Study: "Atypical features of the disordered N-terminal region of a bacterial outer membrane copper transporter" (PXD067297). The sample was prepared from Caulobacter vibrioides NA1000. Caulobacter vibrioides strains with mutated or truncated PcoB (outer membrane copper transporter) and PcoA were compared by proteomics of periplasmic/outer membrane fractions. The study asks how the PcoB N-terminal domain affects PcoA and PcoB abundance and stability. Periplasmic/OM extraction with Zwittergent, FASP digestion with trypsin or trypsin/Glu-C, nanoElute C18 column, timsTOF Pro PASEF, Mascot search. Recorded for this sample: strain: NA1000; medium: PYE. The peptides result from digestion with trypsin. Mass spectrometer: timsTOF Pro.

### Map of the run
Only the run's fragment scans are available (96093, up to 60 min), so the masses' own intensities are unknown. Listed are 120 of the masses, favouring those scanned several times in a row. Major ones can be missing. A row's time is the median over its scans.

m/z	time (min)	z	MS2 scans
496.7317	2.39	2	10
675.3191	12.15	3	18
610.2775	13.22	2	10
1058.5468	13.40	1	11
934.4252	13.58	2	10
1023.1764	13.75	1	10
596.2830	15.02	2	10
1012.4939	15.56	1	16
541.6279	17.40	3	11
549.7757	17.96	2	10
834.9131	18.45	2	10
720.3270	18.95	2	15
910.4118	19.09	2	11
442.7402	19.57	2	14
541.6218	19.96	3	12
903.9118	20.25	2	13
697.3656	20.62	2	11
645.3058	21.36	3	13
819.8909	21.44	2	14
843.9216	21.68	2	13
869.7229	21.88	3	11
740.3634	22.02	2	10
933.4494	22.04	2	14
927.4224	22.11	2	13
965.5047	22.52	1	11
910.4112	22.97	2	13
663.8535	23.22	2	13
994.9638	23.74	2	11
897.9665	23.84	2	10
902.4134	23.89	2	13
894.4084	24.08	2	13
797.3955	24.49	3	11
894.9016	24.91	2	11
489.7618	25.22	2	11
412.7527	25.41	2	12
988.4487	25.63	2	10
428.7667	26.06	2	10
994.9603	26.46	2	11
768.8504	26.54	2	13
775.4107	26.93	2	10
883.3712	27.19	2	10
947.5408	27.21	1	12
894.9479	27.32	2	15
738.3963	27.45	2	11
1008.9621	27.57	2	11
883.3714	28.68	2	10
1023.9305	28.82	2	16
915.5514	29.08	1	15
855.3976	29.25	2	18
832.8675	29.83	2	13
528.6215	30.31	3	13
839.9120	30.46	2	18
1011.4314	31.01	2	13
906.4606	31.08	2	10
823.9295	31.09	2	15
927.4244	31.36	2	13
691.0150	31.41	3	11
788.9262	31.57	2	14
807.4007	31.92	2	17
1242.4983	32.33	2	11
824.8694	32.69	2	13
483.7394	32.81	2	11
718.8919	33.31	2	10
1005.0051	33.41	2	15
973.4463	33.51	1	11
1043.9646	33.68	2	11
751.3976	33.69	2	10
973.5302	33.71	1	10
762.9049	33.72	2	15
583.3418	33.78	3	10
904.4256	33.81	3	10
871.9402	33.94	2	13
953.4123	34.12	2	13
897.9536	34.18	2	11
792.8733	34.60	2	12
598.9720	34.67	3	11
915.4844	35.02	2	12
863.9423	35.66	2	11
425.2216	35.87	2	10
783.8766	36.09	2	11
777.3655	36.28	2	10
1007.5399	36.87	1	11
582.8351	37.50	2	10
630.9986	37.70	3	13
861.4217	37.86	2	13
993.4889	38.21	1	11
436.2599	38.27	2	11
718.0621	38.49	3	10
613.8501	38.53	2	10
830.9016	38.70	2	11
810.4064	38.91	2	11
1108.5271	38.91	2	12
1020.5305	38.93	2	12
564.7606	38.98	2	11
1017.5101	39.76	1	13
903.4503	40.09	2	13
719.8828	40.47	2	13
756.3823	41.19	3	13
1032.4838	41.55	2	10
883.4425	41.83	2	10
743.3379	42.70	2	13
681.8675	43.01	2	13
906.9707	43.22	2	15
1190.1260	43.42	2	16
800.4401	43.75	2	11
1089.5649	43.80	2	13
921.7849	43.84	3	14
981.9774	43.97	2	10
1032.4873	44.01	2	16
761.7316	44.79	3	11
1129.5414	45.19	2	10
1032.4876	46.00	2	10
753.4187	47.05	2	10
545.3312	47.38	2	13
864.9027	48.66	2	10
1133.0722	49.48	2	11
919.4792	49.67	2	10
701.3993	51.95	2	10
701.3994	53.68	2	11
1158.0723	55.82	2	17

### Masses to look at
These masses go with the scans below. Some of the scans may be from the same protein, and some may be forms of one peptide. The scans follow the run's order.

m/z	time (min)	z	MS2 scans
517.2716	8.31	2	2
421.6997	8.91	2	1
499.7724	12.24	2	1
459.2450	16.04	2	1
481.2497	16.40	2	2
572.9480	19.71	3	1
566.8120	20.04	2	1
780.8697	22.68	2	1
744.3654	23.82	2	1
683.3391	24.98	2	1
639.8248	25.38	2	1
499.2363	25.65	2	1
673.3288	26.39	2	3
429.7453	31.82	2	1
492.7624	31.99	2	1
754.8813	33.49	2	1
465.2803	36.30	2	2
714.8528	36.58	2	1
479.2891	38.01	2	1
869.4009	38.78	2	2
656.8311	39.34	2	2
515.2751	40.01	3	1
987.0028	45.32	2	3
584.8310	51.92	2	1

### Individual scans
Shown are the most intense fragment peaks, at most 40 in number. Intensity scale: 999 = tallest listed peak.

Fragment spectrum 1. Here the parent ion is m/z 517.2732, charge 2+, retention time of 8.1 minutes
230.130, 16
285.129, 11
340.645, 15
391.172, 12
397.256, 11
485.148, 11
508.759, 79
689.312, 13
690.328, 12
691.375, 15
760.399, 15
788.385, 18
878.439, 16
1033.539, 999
Explained peaks: y7 (691.375), b7 (689.312), b8 +V (788.385), a8 (760.399), p-NH3++ (508.759), p (1033.539)
Ranked matches:
- RGEGTSTVAR: 90%
Source protein: Polysaccharide autokinase-related protein hfsB (hfsB, A0A0H3CAV0)

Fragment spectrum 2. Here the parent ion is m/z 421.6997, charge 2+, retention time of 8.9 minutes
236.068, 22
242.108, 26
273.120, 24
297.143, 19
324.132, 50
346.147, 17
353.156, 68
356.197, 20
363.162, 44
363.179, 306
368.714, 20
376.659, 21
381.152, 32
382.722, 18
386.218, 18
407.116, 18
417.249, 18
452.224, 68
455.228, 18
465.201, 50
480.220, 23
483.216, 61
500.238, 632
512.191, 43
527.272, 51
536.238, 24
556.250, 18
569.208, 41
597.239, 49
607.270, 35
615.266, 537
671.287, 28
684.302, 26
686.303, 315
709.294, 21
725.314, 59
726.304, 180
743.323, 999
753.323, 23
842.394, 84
Explained peaks: y3 +MGR (363.179), y4 +H (500.238), y5 +D (615.266), y6 +A (686.303), y7 +G (743.323), b5 (480.220), y4-NH3 (483.216), y4-NH3++ (242.108), y7-H2O (725.314), y7-NH3 (726.304), y7-H2O++ (363.162), a5 (452.224), p (842.394), int. ADH (324.132), int. GADH (381.152)
Ranked matches:
- VGADHMGR: 99%
Source protein: 5-dehydro-2-deoxygluconokinase IolC (iolC, A0A0H3C6B4)

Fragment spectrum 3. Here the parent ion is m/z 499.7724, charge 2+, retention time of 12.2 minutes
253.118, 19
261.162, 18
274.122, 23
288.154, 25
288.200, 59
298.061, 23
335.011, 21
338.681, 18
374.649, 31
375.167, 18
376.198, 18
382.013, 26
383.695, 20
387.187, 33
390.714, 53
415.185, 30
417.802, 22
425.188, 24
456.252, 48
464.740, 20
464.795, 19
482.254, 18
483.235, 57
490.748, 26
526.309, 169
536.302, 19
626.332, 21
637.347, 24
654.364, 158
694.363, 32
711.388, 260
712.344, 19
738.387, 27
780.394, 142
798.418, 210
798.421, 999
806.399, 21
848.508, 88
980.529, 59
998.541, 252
Explained peaks: y2 +LR (288.200), y4 +TH (526.309), y5 +Q (654.364), y6 +G (711.388), y7 +S (798.421), y8++ +L (456.252), b3 +SLS (288.154), y5-NH3 (637.347), y6-NH3 (694.363), y7-H2O++ (390.714)
Ranked matches:
- SLSGQTHLR: 99%
Source protein: DNA recombination-mediator protein A, SMF family (dprA, A0A0H3C9B5)

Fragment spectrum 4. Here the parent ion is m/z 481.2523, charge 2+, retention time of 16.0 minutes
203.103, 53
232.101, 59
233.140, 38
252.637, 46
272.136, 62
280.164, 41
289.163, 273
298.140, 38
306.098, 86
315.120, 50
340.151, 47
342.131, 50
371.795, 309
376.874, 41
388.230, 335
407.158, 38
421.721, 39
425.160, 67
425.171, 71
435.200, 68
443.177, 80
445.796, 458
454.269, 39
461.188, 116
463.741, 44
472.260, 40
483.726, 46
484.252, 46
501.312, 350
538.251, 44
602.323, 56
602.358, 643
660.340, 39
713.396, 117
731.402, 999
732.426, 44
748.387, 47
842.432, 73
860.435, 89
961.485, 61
Explained peaks: y3 +GGR (289.163), y4 +V (388.230), y5 +I (501.312), y6 +T (602.358), y7 +E (731.402), y8 +E (860.435), b4 (461.188), y3-NH3 (272.136), y7-H2O (713.396), y8-H2O (842.432), y8-H2O++ (421.721), b3-H2O (342.131), b4-H2O (443.177), a2 (203.103)
Ranked matches:
- TEETIVGGR: 99%
Source protein: 2-oxoacid ferredoxin oxidoreductase Vor (vor, A0A0H3CCR2)

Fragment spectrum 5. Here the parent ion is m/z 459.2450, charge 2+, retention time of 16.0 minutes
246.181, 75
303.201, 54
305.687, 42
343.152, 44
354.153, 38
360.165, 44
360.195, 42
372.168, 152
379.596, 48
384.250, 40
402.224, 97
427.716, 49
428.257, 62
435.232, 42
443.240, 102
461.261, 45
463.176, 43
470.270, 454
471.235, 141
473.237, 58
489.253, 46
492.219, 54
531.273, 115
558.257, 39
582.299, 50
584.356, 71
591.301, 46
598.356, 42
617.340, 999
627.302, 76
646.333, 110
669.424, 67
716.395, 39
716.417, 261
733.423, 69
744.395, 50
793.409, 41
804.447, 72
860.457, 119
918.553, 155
Explained peaks: y2 +VK (246.181), y4 +SH (470.270), y5 +F (617.340), y7++ +SV (402.224), y8 +G (860.457), int. FSH-H2O (354.153), int. FSH (372.168), int. VFSH (471.235)
Ranked matches:
- GGSVFSHVK: 99%
Source protein: 2-oxoacid ferredoxin oxidoreductase Vor (vor, A0A0H3CCR2)

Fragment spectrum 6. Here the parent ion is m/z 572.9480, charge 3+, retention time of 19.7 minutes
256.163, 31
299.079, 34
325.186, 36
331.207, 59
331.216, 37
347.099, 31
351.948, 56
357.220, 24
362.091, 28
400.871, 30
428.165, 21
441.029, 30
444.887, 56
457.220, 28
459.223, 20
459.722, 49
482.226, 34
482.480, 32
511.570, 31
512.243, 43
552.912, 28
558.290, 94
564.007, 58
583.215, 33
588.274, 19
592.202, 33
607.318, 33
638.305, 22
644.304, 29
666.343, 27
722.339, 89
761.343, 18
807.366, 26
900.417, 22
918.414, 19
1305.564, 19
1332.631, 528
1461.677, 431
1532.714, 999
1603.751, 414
Explained peaks: y2 +RR (331.216), y8++ (459.223), y10++ +VV (558.290), y11++ +C(+57.02) (638.305), y12 +G (1332.631), y13 +E (1461.677), y14 +A (1532.714), y14+++ (511.570), y15 +A (1603.751), b3 +LAA (256.163), y8-NH3 (900.417), y13-H2O++ (722.339), int. EGC(+57.02) (347.099)
Ranked matches:
- LAAEGC(+57.02)VVSESAPDRR: 99%
Source protein: DNA recombination-mediator protein A, SMF family (dprA, A0A0H3C9B5)

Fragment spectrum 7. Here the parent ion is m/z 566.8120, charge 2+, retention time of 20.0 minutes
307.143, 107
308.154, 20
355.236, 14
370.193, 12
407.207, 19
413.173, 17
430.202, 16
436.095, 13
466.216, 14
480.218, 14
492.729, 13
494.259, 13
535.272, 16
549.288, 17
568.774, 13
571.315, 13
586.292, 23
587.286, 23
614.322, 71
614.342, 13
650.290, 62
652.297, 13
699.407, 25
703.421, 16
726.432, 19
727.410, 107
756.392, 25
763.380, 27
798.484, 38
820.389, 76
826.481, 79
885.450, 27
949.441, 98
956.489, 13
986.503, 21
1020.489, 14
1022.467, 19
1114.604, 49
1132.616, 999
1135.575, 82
Explained peaks: y2 +C(+57.02)K (307.143), y6 (703.421), b4 (430.202), b6 +AL (614.322), b7 +L (727.410), b8 +V (826.481), b9 +C(+57.02) (986.503), b4-NH3 (413.173), a8 (798.484), p (1132.616)
Ranked matches:
- RASDALLVC(+57.02)K: 99%
Source protein: 5-dehydro-2-deoxygluconokinase IolC (iolC, A0A0H3C6B4)

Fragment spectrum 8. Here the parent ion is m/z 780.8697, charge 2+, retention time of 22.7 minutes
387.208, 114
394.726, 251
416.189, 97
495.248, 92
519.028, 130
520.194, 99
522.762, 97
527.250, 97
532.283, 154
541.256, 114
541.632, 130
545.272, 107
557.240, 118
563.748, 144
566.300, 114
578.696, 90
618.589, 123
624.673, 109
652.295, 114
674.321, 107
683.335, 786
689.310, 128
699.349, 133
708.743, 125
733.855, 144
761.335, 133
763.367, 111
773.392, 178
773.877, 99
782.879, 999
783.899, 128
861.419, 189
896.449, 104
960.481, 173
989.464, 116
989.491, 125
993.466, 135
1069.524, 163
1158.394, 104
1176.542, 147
Explained peaks: y5 (545.272), y6 +E (674.321), y7 +S (761.335), y11 (1176.542), y5-H2O (527.250)
Ranked matches:
- LAAEGC(+57.02)VVSESAPDR: 90%
Source protein: DNA recombination-mediator protein A, SMF family (dprA, A0A0H3C9B5)

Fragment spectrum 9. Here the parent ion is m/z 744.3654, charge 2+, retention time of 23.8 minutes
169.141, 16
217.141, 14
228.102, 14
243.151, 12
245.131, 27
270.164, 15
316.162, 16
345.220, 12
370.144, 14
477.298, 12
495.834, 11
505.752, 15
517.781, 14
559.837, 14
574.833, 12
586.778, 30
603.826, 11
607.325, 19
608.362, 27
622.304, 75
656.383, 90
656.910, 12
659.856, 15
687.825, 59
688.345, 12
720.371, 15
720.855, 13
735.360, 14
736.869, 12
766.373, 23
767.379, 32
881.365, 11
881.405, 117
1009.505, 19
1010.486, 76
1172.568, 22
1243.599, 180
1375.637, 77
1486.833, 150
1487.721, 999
Explained peaks: y3 +VAR (345.220), y6 +EYE (766.373), y7 +D (881.405), y8 +K (1009.505), y9 +Y (1172.568), y9++ (586.778), y10 +A (1243.599), y10++ (622.304), y11++ +M (687.825), b2 +LM (245.131), b5 +AYK (607.325), a2 (217.141), p-H2O++ (735.360), p (1487.721)
Ranked matches:
- LMAYKDEYEVAR: 99%
Source protein: 2-oxoacid ferredoxin oxidoreductase Vor (vor, A0A0H3CCR2)

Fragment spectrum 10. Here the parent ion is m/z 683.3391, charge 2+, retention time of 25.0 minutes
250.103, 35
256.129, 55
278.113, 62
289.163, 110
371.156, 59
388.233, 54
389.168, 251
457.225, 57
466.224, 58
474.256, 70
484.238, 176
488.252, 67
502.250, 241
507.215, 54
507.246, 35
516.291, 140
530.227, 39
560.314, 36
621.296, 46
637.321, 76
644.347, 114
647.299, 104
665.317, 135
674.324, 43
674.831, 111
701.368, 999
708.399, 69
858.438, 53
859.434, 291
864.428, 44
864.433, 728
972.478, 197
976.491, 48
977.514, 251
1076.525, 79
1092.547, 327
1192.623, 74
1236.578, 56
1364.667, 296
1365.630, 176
Explained peaks: y3 +GGR (289.163), y4 +V (388.233), y5 +Q (516.291), y6 +Q (644.347), y7 +G (701.368), y8 +Y (864.433), y9 +L (977.514), y10 +D (1092.547), b4 (389.168), b5 +L (502.250), b6 +Y (665.317), b3-H2O (256.129), b4-H2O (371.156), b5-H2O (484.238), b6-H2O (647.299), a5 (474.256), a6 (637.321), p-NH3++ (674.831)
Ranked matches:
- SSVDLYGQQVGGR: 99%
Source protein: 5-dehydro-2-deoxygluconokinase IolC (iolC, A0A0H3C6B4)

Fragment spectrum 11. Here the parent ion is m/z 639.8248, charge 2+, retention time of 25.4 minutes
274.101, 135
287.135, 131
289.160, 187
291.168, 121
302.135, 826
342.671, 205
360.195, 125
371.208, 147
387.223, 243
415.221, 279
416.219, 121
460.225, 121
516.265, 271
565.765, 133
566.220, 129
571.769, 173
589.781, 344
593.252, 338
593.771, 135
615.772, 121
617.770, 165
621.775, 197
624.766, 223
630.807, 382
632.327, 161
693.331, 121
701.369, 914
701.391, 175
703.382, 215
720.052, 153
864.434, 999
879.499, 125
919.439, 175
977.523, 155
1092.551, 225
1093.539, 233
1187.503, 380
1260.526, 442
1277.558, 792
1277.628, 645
Relative to scan 10, the neutral mass is about 87.03 Da lighter. Shared peaks include scan 10's y3, y7, y8, y9 and y10. Shifted by that mass: that scan's b4 to 302.135 (b3 here), b5 to 415.221 (b4 here).
Explained peaks: y3 +GGR (289.160), y7 (701.369), y8 +Y (864.434), y9 +L (977.523), y10 +D (1092.551), b3 +SVD (302.135), b4 +L (415.221), y4-NH3 (371.208), y7-NH3++ (342.671), a4 (387.223)
Ranked matches:
- SVDLYGQQVGGR: 90%
Source protein: 5-dehydro-2-deoxygluconokinase IolC (iolC, A0A0H3C6B4)

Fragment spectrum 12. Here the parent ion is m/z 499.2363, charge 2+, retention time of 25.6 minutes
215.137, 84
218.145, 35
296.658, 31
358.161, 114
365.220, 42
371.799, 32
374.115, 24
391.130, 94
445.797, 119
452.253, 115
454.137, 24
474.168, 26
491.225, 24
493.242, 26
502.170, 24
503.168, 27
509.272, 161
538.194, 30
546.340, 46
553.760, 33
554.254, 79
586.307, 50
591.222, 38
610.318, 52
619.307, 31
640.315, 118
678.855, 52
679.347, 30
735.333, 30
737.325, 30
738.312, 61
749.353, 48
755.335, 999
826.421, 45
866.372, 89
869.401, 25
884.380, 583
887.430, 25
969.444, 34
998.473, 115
Explained peaks: y3 +FAK (365.220), y4 +S (452.253), y5 +G (509.272), y6 +M (640.315), y7 +D (755.335), y8 +E (884.380), b3 +LED (358.161), y7-H2O (737.325), y7-NH3 (738.312), y8-H2O (866.372), a2 (215.137), int. DMGS (391.130)
Ranked matches:
- LEDMGSFAK: 99%
Source protein: 5-dehydro-2-deoxygluconokinase IolC (iolC, A0A0H3C6B4)

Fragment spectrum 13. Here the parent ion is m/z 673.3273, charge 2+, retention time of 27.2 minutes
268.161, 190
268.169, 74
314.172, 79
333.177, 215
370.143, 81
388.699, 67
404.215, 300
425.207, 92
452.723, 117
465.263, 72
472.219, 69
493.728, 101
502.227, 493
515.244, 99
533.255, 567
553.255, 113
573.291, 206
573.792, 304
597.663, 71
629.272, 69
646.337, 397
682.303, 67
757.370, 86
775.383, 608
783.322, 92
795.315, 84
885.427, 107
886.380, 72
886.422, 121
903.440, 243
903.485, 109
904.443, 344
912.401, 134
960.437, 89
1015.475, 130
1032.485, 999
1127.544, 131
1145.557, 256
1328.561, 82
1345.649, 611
Explained peaks: y3 +GEK (333.177), y4 +A (404.215), y5 +E (533.255), y6 +L (646.337), y7 +E (775.383), y8 +Q (903.440), y9 +E (1032.485), y10 +I (1145.557), y10++ (573.291), b3 +EAI (314.172), y5-H2O (515.244), y7-H2O (757.370), y8-H2O (885.427), y8-NH3 (886.422), y9-NH3 (1015.475), y10-H2O (1127.544), b4-H2O (425.207), b5-H2O (553.255), b6-H2O (682.303), p (1345.649)
Ranked matches:
- EAIEQELEAGEK: 99%
Source protein: DNA recombination-mediator protein A, SMF family (dprA, A0A0H3C9B5)

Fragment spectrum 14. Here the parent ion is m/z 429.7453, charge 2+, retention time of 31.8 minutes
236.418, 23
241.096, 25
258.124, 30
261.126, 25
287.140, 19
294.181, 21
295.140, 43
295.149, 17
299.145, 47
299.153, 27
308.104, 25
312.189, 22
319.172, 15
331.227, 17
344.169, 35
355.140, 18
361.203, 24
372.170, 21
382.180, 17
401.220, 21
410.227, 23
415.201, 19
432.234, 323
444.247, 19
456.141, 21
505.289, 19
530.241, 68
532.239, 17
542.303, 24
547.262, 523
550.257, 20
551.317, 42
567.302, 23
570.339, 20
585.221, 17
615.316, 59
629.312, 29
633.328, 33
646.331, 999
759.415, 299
Explained peaks: y3 +AWR (432.234), y4 +D (547.262), y5 +V (646.331), y6 +L (759.415), y2-NH3 (344.169), y4-NH3 (530.241), int. AW (258.124)
Ranked matches:
- VLVDAWR: 99%
Source protein: 5-dehydro-2-deoxygluconokinase IolC (iolC, A0A0H3C6B4)

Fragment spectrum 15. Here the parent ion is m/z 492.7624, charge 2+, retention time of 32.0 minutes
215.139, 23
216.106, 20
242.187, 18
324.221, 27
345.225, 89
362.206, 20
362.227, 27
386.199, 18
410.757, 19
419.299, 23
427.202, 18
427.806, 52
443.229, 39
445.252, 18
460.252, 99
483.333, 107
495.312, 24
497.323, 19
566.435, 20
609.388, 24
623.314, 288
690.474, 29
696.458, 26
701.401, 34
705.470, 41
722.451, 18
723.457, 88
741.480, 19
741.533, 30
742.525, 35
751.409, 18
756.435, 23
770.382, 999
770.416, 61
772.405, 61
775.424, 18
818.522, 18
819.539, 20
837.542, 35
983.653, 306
Explained peaks: y3 +VAR (345.225), y4 +D (460.252), y5 +Y (623.314), y6 +F (770.382), b2 +TI (215.139), b3 +F (362.206), y4-NH3 (443.229)
Ranked matches:
- TIFYDVAR: 99%
Source protein: 5-dehydro-2-deoxygluconokinase IolC (iolC, A0A0H3C6B4)

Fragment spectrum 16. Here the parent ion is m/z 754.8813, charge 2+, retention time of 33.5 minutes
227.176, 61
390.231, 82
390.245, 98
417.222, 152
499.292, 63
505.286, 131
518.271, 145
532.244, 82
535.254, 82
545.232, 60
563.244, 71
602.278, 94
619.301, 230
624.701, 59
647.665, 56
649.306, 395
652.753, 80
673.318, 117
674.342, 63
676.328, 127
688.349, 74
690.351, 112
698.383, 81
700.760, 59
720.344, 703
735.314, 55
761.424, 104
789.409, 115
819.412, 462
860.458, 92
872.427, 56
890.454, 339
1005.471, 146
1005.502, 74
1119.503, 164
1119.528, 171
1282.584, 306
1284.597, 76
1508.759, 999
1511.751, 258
Explained peaks: y4 (417.222), y5 +T (518.271), y6 +M (649.306), y7 +A (720.344), y8 +V (819.412), y9 +A (890.454), y10 +D (1005.471), y11 +N (1119.528), y12 +Y (1282.584), b2 +LL (227.176), b3 +Y (390.245), b5 +ND (619.301), b6 +A (690.351), b7 +V (789.409), b8 +A (860.458), y9-H2O (872.427), b5-NH3 (602.278), b6-NH3 (673.318), a7 (761.424), p (1508.759)
Ranked matches:
- LLYNDAVAMTGGQR: 99%
Source protein: 2-oxoacid ferredoxin oxidoreductase Vor (vor, A0A0H3CCR2)

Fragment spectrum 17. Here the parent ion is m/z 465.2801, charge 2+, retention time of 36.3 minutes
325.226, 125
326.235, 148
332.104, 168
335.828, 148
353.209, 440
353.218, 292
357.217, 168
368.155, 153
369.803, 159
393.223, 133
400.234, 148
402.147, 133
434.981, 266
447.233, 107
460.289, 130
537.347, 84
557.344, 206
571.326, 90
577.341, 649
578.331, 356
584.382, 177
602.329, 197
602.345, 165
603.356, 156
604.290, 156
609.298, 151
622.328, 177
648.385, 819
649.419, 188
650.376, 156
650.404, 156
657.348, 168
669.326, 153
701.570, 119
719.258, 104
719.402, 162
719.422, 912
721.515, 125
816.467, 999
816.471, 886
Explained peaks: y3 +FAR (393.223), y5 +LA (577.341), y6 +A (648.385), y7 +A (719.422), y8 +P (816.471), b4 (353.218), b6 +LA (537.347), y4-NH3 (447.233), y8-NH3++ (400.234), a4 (325.226), int. PAALAF (571.326)
Ranked matches:
- IPAALAFAR: 99%
Source protein: 2-oxoacid ferredoxin oxidoreductase Vor (vor, A0A0H3CCR2)

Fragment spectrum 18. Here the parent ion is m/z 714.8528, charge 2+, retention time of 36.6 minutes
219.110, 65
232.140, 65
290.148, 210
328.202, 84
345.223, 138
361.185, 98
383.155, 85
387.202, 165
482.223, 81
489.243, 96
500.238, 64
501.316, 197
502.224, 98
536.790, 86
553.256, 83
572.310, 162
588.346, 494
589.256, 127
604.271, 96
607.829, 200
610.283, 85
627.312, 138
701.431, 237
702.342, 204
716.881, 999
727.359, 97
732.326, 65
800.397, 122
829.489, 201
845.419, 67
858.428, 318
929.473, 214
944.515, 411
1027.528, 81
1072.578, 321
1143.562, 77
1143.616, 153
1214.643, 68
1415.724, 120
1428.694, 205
Explained peaks: y2 +DR (290.148), y3 +P (387.202), y4 +D (502.224), y5 +S (589.256), y6 +L (702.342), y8 +GV (858.428), y9 +A (929.473), y11 +DV (1143.562), b5 (500.238), b8 +AGV (727.359), b4-H2O (383.155), b5-H2O (482.223), b6-H2O (553.256), b7-H2O (610.283), p (1428.694)
Ranked matches:
- EGVDVAGVLSDPDR: 99%
Source protein: 5-dehydro-2-deoxygluconokinase IolC (iolC, A0A0H3C6B4)

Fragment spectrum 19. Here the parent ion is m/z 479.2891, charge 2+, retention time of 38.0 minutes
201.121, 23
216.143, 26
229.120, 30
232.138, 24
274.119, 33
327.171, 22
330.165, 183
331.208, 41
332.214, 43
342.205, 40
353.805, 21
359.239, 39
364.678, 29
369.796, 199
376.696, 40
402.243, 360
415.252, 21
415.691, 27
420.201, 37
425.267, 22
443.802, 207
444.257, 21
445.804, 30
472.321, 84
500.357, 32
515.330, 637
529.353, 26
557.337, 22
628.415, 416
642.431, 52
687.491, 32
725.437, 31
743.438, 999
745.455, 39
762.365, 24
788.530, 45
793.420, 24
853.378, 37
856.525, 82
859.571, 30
Explained peaks: y2 +GR (232.138), y3 +V (331.208), y4 +A (402.243), y5 +I (515.330), y6 +L (628.415), y7 +D (743.438), y8 +L (856.525), b3 +TLD (330.165), y7-H2O (725.437), int. LD-CO (201.121), int. LD (229.120)
Ranked matches:
- TLDLIAVGR: 99%
Source protein: 5-dehydro-2-deoxygluconokinase IolC (iolC, A0A0H3C6B4)

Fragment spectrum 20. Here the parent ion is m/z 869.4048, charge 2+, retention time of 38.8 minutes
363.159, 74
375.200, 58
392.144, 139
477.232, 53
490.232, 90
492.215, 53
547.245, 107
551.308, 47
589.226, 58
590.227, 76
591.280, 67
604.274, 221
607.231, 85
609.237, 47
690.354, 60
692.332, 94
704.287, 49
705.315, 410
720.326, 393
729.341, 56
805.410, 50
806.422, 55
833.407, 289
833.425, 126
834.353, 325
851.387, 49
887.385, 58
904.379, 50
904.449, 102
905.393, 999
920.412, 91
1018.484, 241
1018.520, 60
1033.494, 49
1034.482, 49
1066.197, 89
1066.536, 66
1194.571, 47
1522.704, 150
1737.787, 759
Explained peaks: y3 +AER (375.200), y4 +D (490.232), y5 +G (547.245), y6 +G (604.274), y7 +T (705.315), y8 +E (834.353), y9 +A (905.393), y10 +I (1018.484), y14 (1522.704), b4 (492.215), b5 +D (607.231), b6 +L (720.326), b7 +I (833.407), b8 +A (904.449), b9 +E (1033.494), y9-H2O (887.385), b5-H2O (589.226), a6 (692.332), a7 (805.410), int. FED (392.144)
Ranked matches:
- SQFEDLIAETGGDAER: 99%
Source protein: 5-dehydro-2-deoxygluconokinase IolC (iolC, A0A0H3C6B4)

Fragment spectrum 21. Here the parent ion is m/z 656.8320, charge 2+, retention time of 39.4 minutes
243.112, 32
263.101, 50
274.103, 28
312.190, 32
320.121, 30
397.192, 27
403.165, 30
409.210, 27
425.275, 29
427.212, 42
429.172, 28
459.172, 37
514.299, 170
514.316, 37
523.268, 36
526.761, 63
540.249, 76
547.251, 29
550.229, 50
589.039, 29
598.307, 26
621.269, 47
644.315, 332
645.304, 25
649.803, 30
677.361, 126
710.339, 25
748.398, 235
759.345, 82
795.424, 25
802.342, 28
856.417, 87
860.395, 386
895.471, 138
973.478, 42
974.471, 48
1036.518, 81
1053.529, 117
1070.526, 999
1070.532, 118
Explained peaks: y5 (644.315), y6 +D (759.345), y7 +T (860.395), y8 +L (973.478), y9 +P (1070.526), y9-H2O++ (526.761), b7-H2O (748.398), a3 (312.190)
Ranked matches:
- LEPLTDPDAWR: 99%
Source protein: 5-dehydro-2-deoxygluconokinase IolC (iolC, A0A0H3C6B4)

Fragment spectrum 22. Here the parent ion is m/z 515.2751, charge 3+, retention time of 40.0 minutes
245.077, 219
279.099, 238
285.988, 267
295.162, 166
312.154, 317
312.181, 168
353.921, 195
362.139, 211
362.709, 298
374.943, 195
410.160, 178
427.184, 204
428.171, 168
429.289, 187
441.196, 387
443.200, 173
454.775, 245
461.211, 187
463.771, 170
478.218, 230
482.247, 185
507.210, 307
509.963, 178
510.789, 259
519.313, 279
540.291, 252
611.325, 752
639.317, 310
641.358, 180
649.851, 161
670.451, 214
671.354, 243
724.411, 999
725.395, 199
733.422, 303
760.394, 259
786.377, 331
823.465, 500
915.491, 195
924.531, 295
Explained peaks: y2 +HR (312.181), y4 +ID (540.291), y5 +A (611.325), y6 +L (724.411), y6++ (362.709), y7 +V (823.465), y8 +T (924.531), y9++ +L (519.313), b4 (507.210), y9-NH3++ (510.789), b8-H2O (915.491)
Ranked matches:
- VYDELTVLAIDHR: 99%
Source protein: 5-dehydro-2-deoxygluconokinase IolC (iolC, A0A0H3C6B4)

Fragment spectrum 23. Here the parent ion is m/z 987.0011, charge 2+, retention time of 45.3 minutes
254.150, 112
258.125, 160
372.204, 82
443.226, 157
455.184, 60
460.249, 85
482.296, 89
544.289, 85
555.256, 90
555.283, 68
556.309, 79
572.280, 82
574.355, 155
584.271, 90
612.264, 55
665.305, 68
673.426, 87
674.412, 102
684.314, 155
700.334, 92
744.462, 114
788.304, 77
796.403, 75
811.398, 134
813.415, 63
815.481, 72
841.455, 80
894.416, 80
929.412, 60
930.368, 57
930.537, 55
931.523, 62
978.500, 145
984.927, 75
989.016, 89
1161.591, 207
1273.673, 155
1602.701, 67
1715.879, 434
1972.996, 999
Explained peaks: y6 (574.355), y7 +V (673.426), y8 +A (744.462), y10 +DA (930.537), y13 +IDD (1273.673), y17 (1715.879), b2 +AW (258.125), b5 +LSN (572.280), b6 +Q (700.334), b7 +I (813.415), b5-NH3 (555.256), b7-NH3 (796.403), a5 (544.289), p-NH3++ (978.500), p (1972.996), int. LSNQ (443.226)
Ranked matches:
- AWLSNQIDDDAAVTALAAK: 90%
Source protein: 5-dehydro-2-deoxygluconokinase IolC (iolC, A0A0H3C6B4)

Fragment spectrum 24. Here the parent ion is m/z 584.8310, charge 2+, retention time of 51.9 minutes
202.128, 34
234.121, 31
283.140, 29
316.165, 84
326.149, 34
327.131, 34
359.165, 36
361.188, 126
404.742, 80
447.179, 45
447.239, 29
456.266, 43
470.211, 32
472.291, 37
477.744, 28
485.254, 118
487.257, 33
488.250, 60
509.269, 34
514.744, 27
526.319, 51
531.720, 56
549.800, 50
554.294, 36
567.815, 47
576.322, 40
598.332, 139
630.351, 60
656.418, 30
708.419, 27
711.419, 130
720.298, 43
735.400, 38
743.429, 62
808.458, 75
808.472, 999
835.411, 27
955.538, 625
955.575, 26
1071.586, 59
Explained peaks: y3 +FYR (485.254), y4 +I (598.332), y5 +L (711.419), y6 +P (808.472), y6++ (404.742), y7 +F (955.538), b3 +VNF (361.188), b5-NH3 (554.294), p-NH3++ (576.322)
Ranked matches:
- VNFPLIFYR: 99%
Source protein: 5-dehydro-2-deoxygluconokinase IolC (iolC, A0A0H3C6B4)

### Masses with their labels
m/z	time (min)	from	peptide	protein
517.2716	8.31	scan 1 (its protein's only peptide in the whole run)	RGEGTSTVAR	hfsB (rests on one peptide)
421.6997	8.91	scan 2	VGADHMGR	iolC
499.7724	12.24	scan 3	SLSGQTHLR	dprA
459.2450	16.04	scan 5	GGSVFSHVK	vor
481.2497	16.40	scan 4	TEETIVGGR	vor
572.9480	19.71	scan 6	LAAEGC(+57.02)VVSESAPDRR	dprA
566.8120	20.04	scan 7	RASDALLVC(+57.02)K	iolC
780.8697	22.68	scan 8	LAAEGC(+57.02)VVSESAPDR	dprA
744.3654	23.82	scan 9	LMAYKDEYEVAR	vor
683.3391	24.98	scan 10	SSVDLYGQQVGGR	iolC
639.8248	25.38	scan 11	SVDLYGQQVGGR	iolC
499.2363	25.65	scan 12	LEDMGSFAK	iolC
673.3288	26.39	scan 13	EAIEQELEAGEK	dprA
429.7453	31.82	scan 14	VLVDAWR	iolC
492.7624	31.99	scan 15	TIFYDVAR	iolC
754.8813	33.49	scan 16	LLYNDAVAMTGGQR	vor
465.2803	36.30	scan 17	IPAALAFAR	vor
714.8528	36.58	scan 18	EGVDVAGVLSDPDR	iolC
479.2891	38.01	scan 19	TLDLIAVGR	iolC
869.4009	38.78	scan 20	SQFEDLIAETGGDAER	iolC
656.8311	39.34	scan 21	LEPLTDPDAWR	iolC
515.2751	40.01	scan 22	VYDELTVLAIDHR	iolC
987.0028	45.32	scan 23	AWLSNQIDDDAAVTALAAK	iolC
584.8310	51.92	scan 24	VNFPLIFYR	iolC

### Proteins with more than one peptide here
- Scans 2, 7, 10, 11, 12, 14, 15, 18, 19, 20, 21, 22, 23 and 24: 14 peptides of 5-dehydro-2-deoxygluconokinase IolC (iolC, A0A0H3C6B4). These scans cover residues 7-37, 63-70, 79-92, 105-113, 235-244, 359-387, 538-548, 597-623 and 626-632 of its 642 residues.
- Scans 3, 6, 8 and 13: 4 peptides of DNA recombination-mediator protein A, SMF family (dprA, A0A0H3C9B5). These scans cover residues 64-75, 190-205 and 285-293 of its 365 residues.
- Scans 4, 5, 9, 16 and 17: 5 peptides of 2-oxoacid ferredoxin oxidoreductase Vor (vor, A0A0H3CCR2). These scans cover residues 253-261, 526-539, 762-770, 774-782 and 994-1005 of its 1146 residues.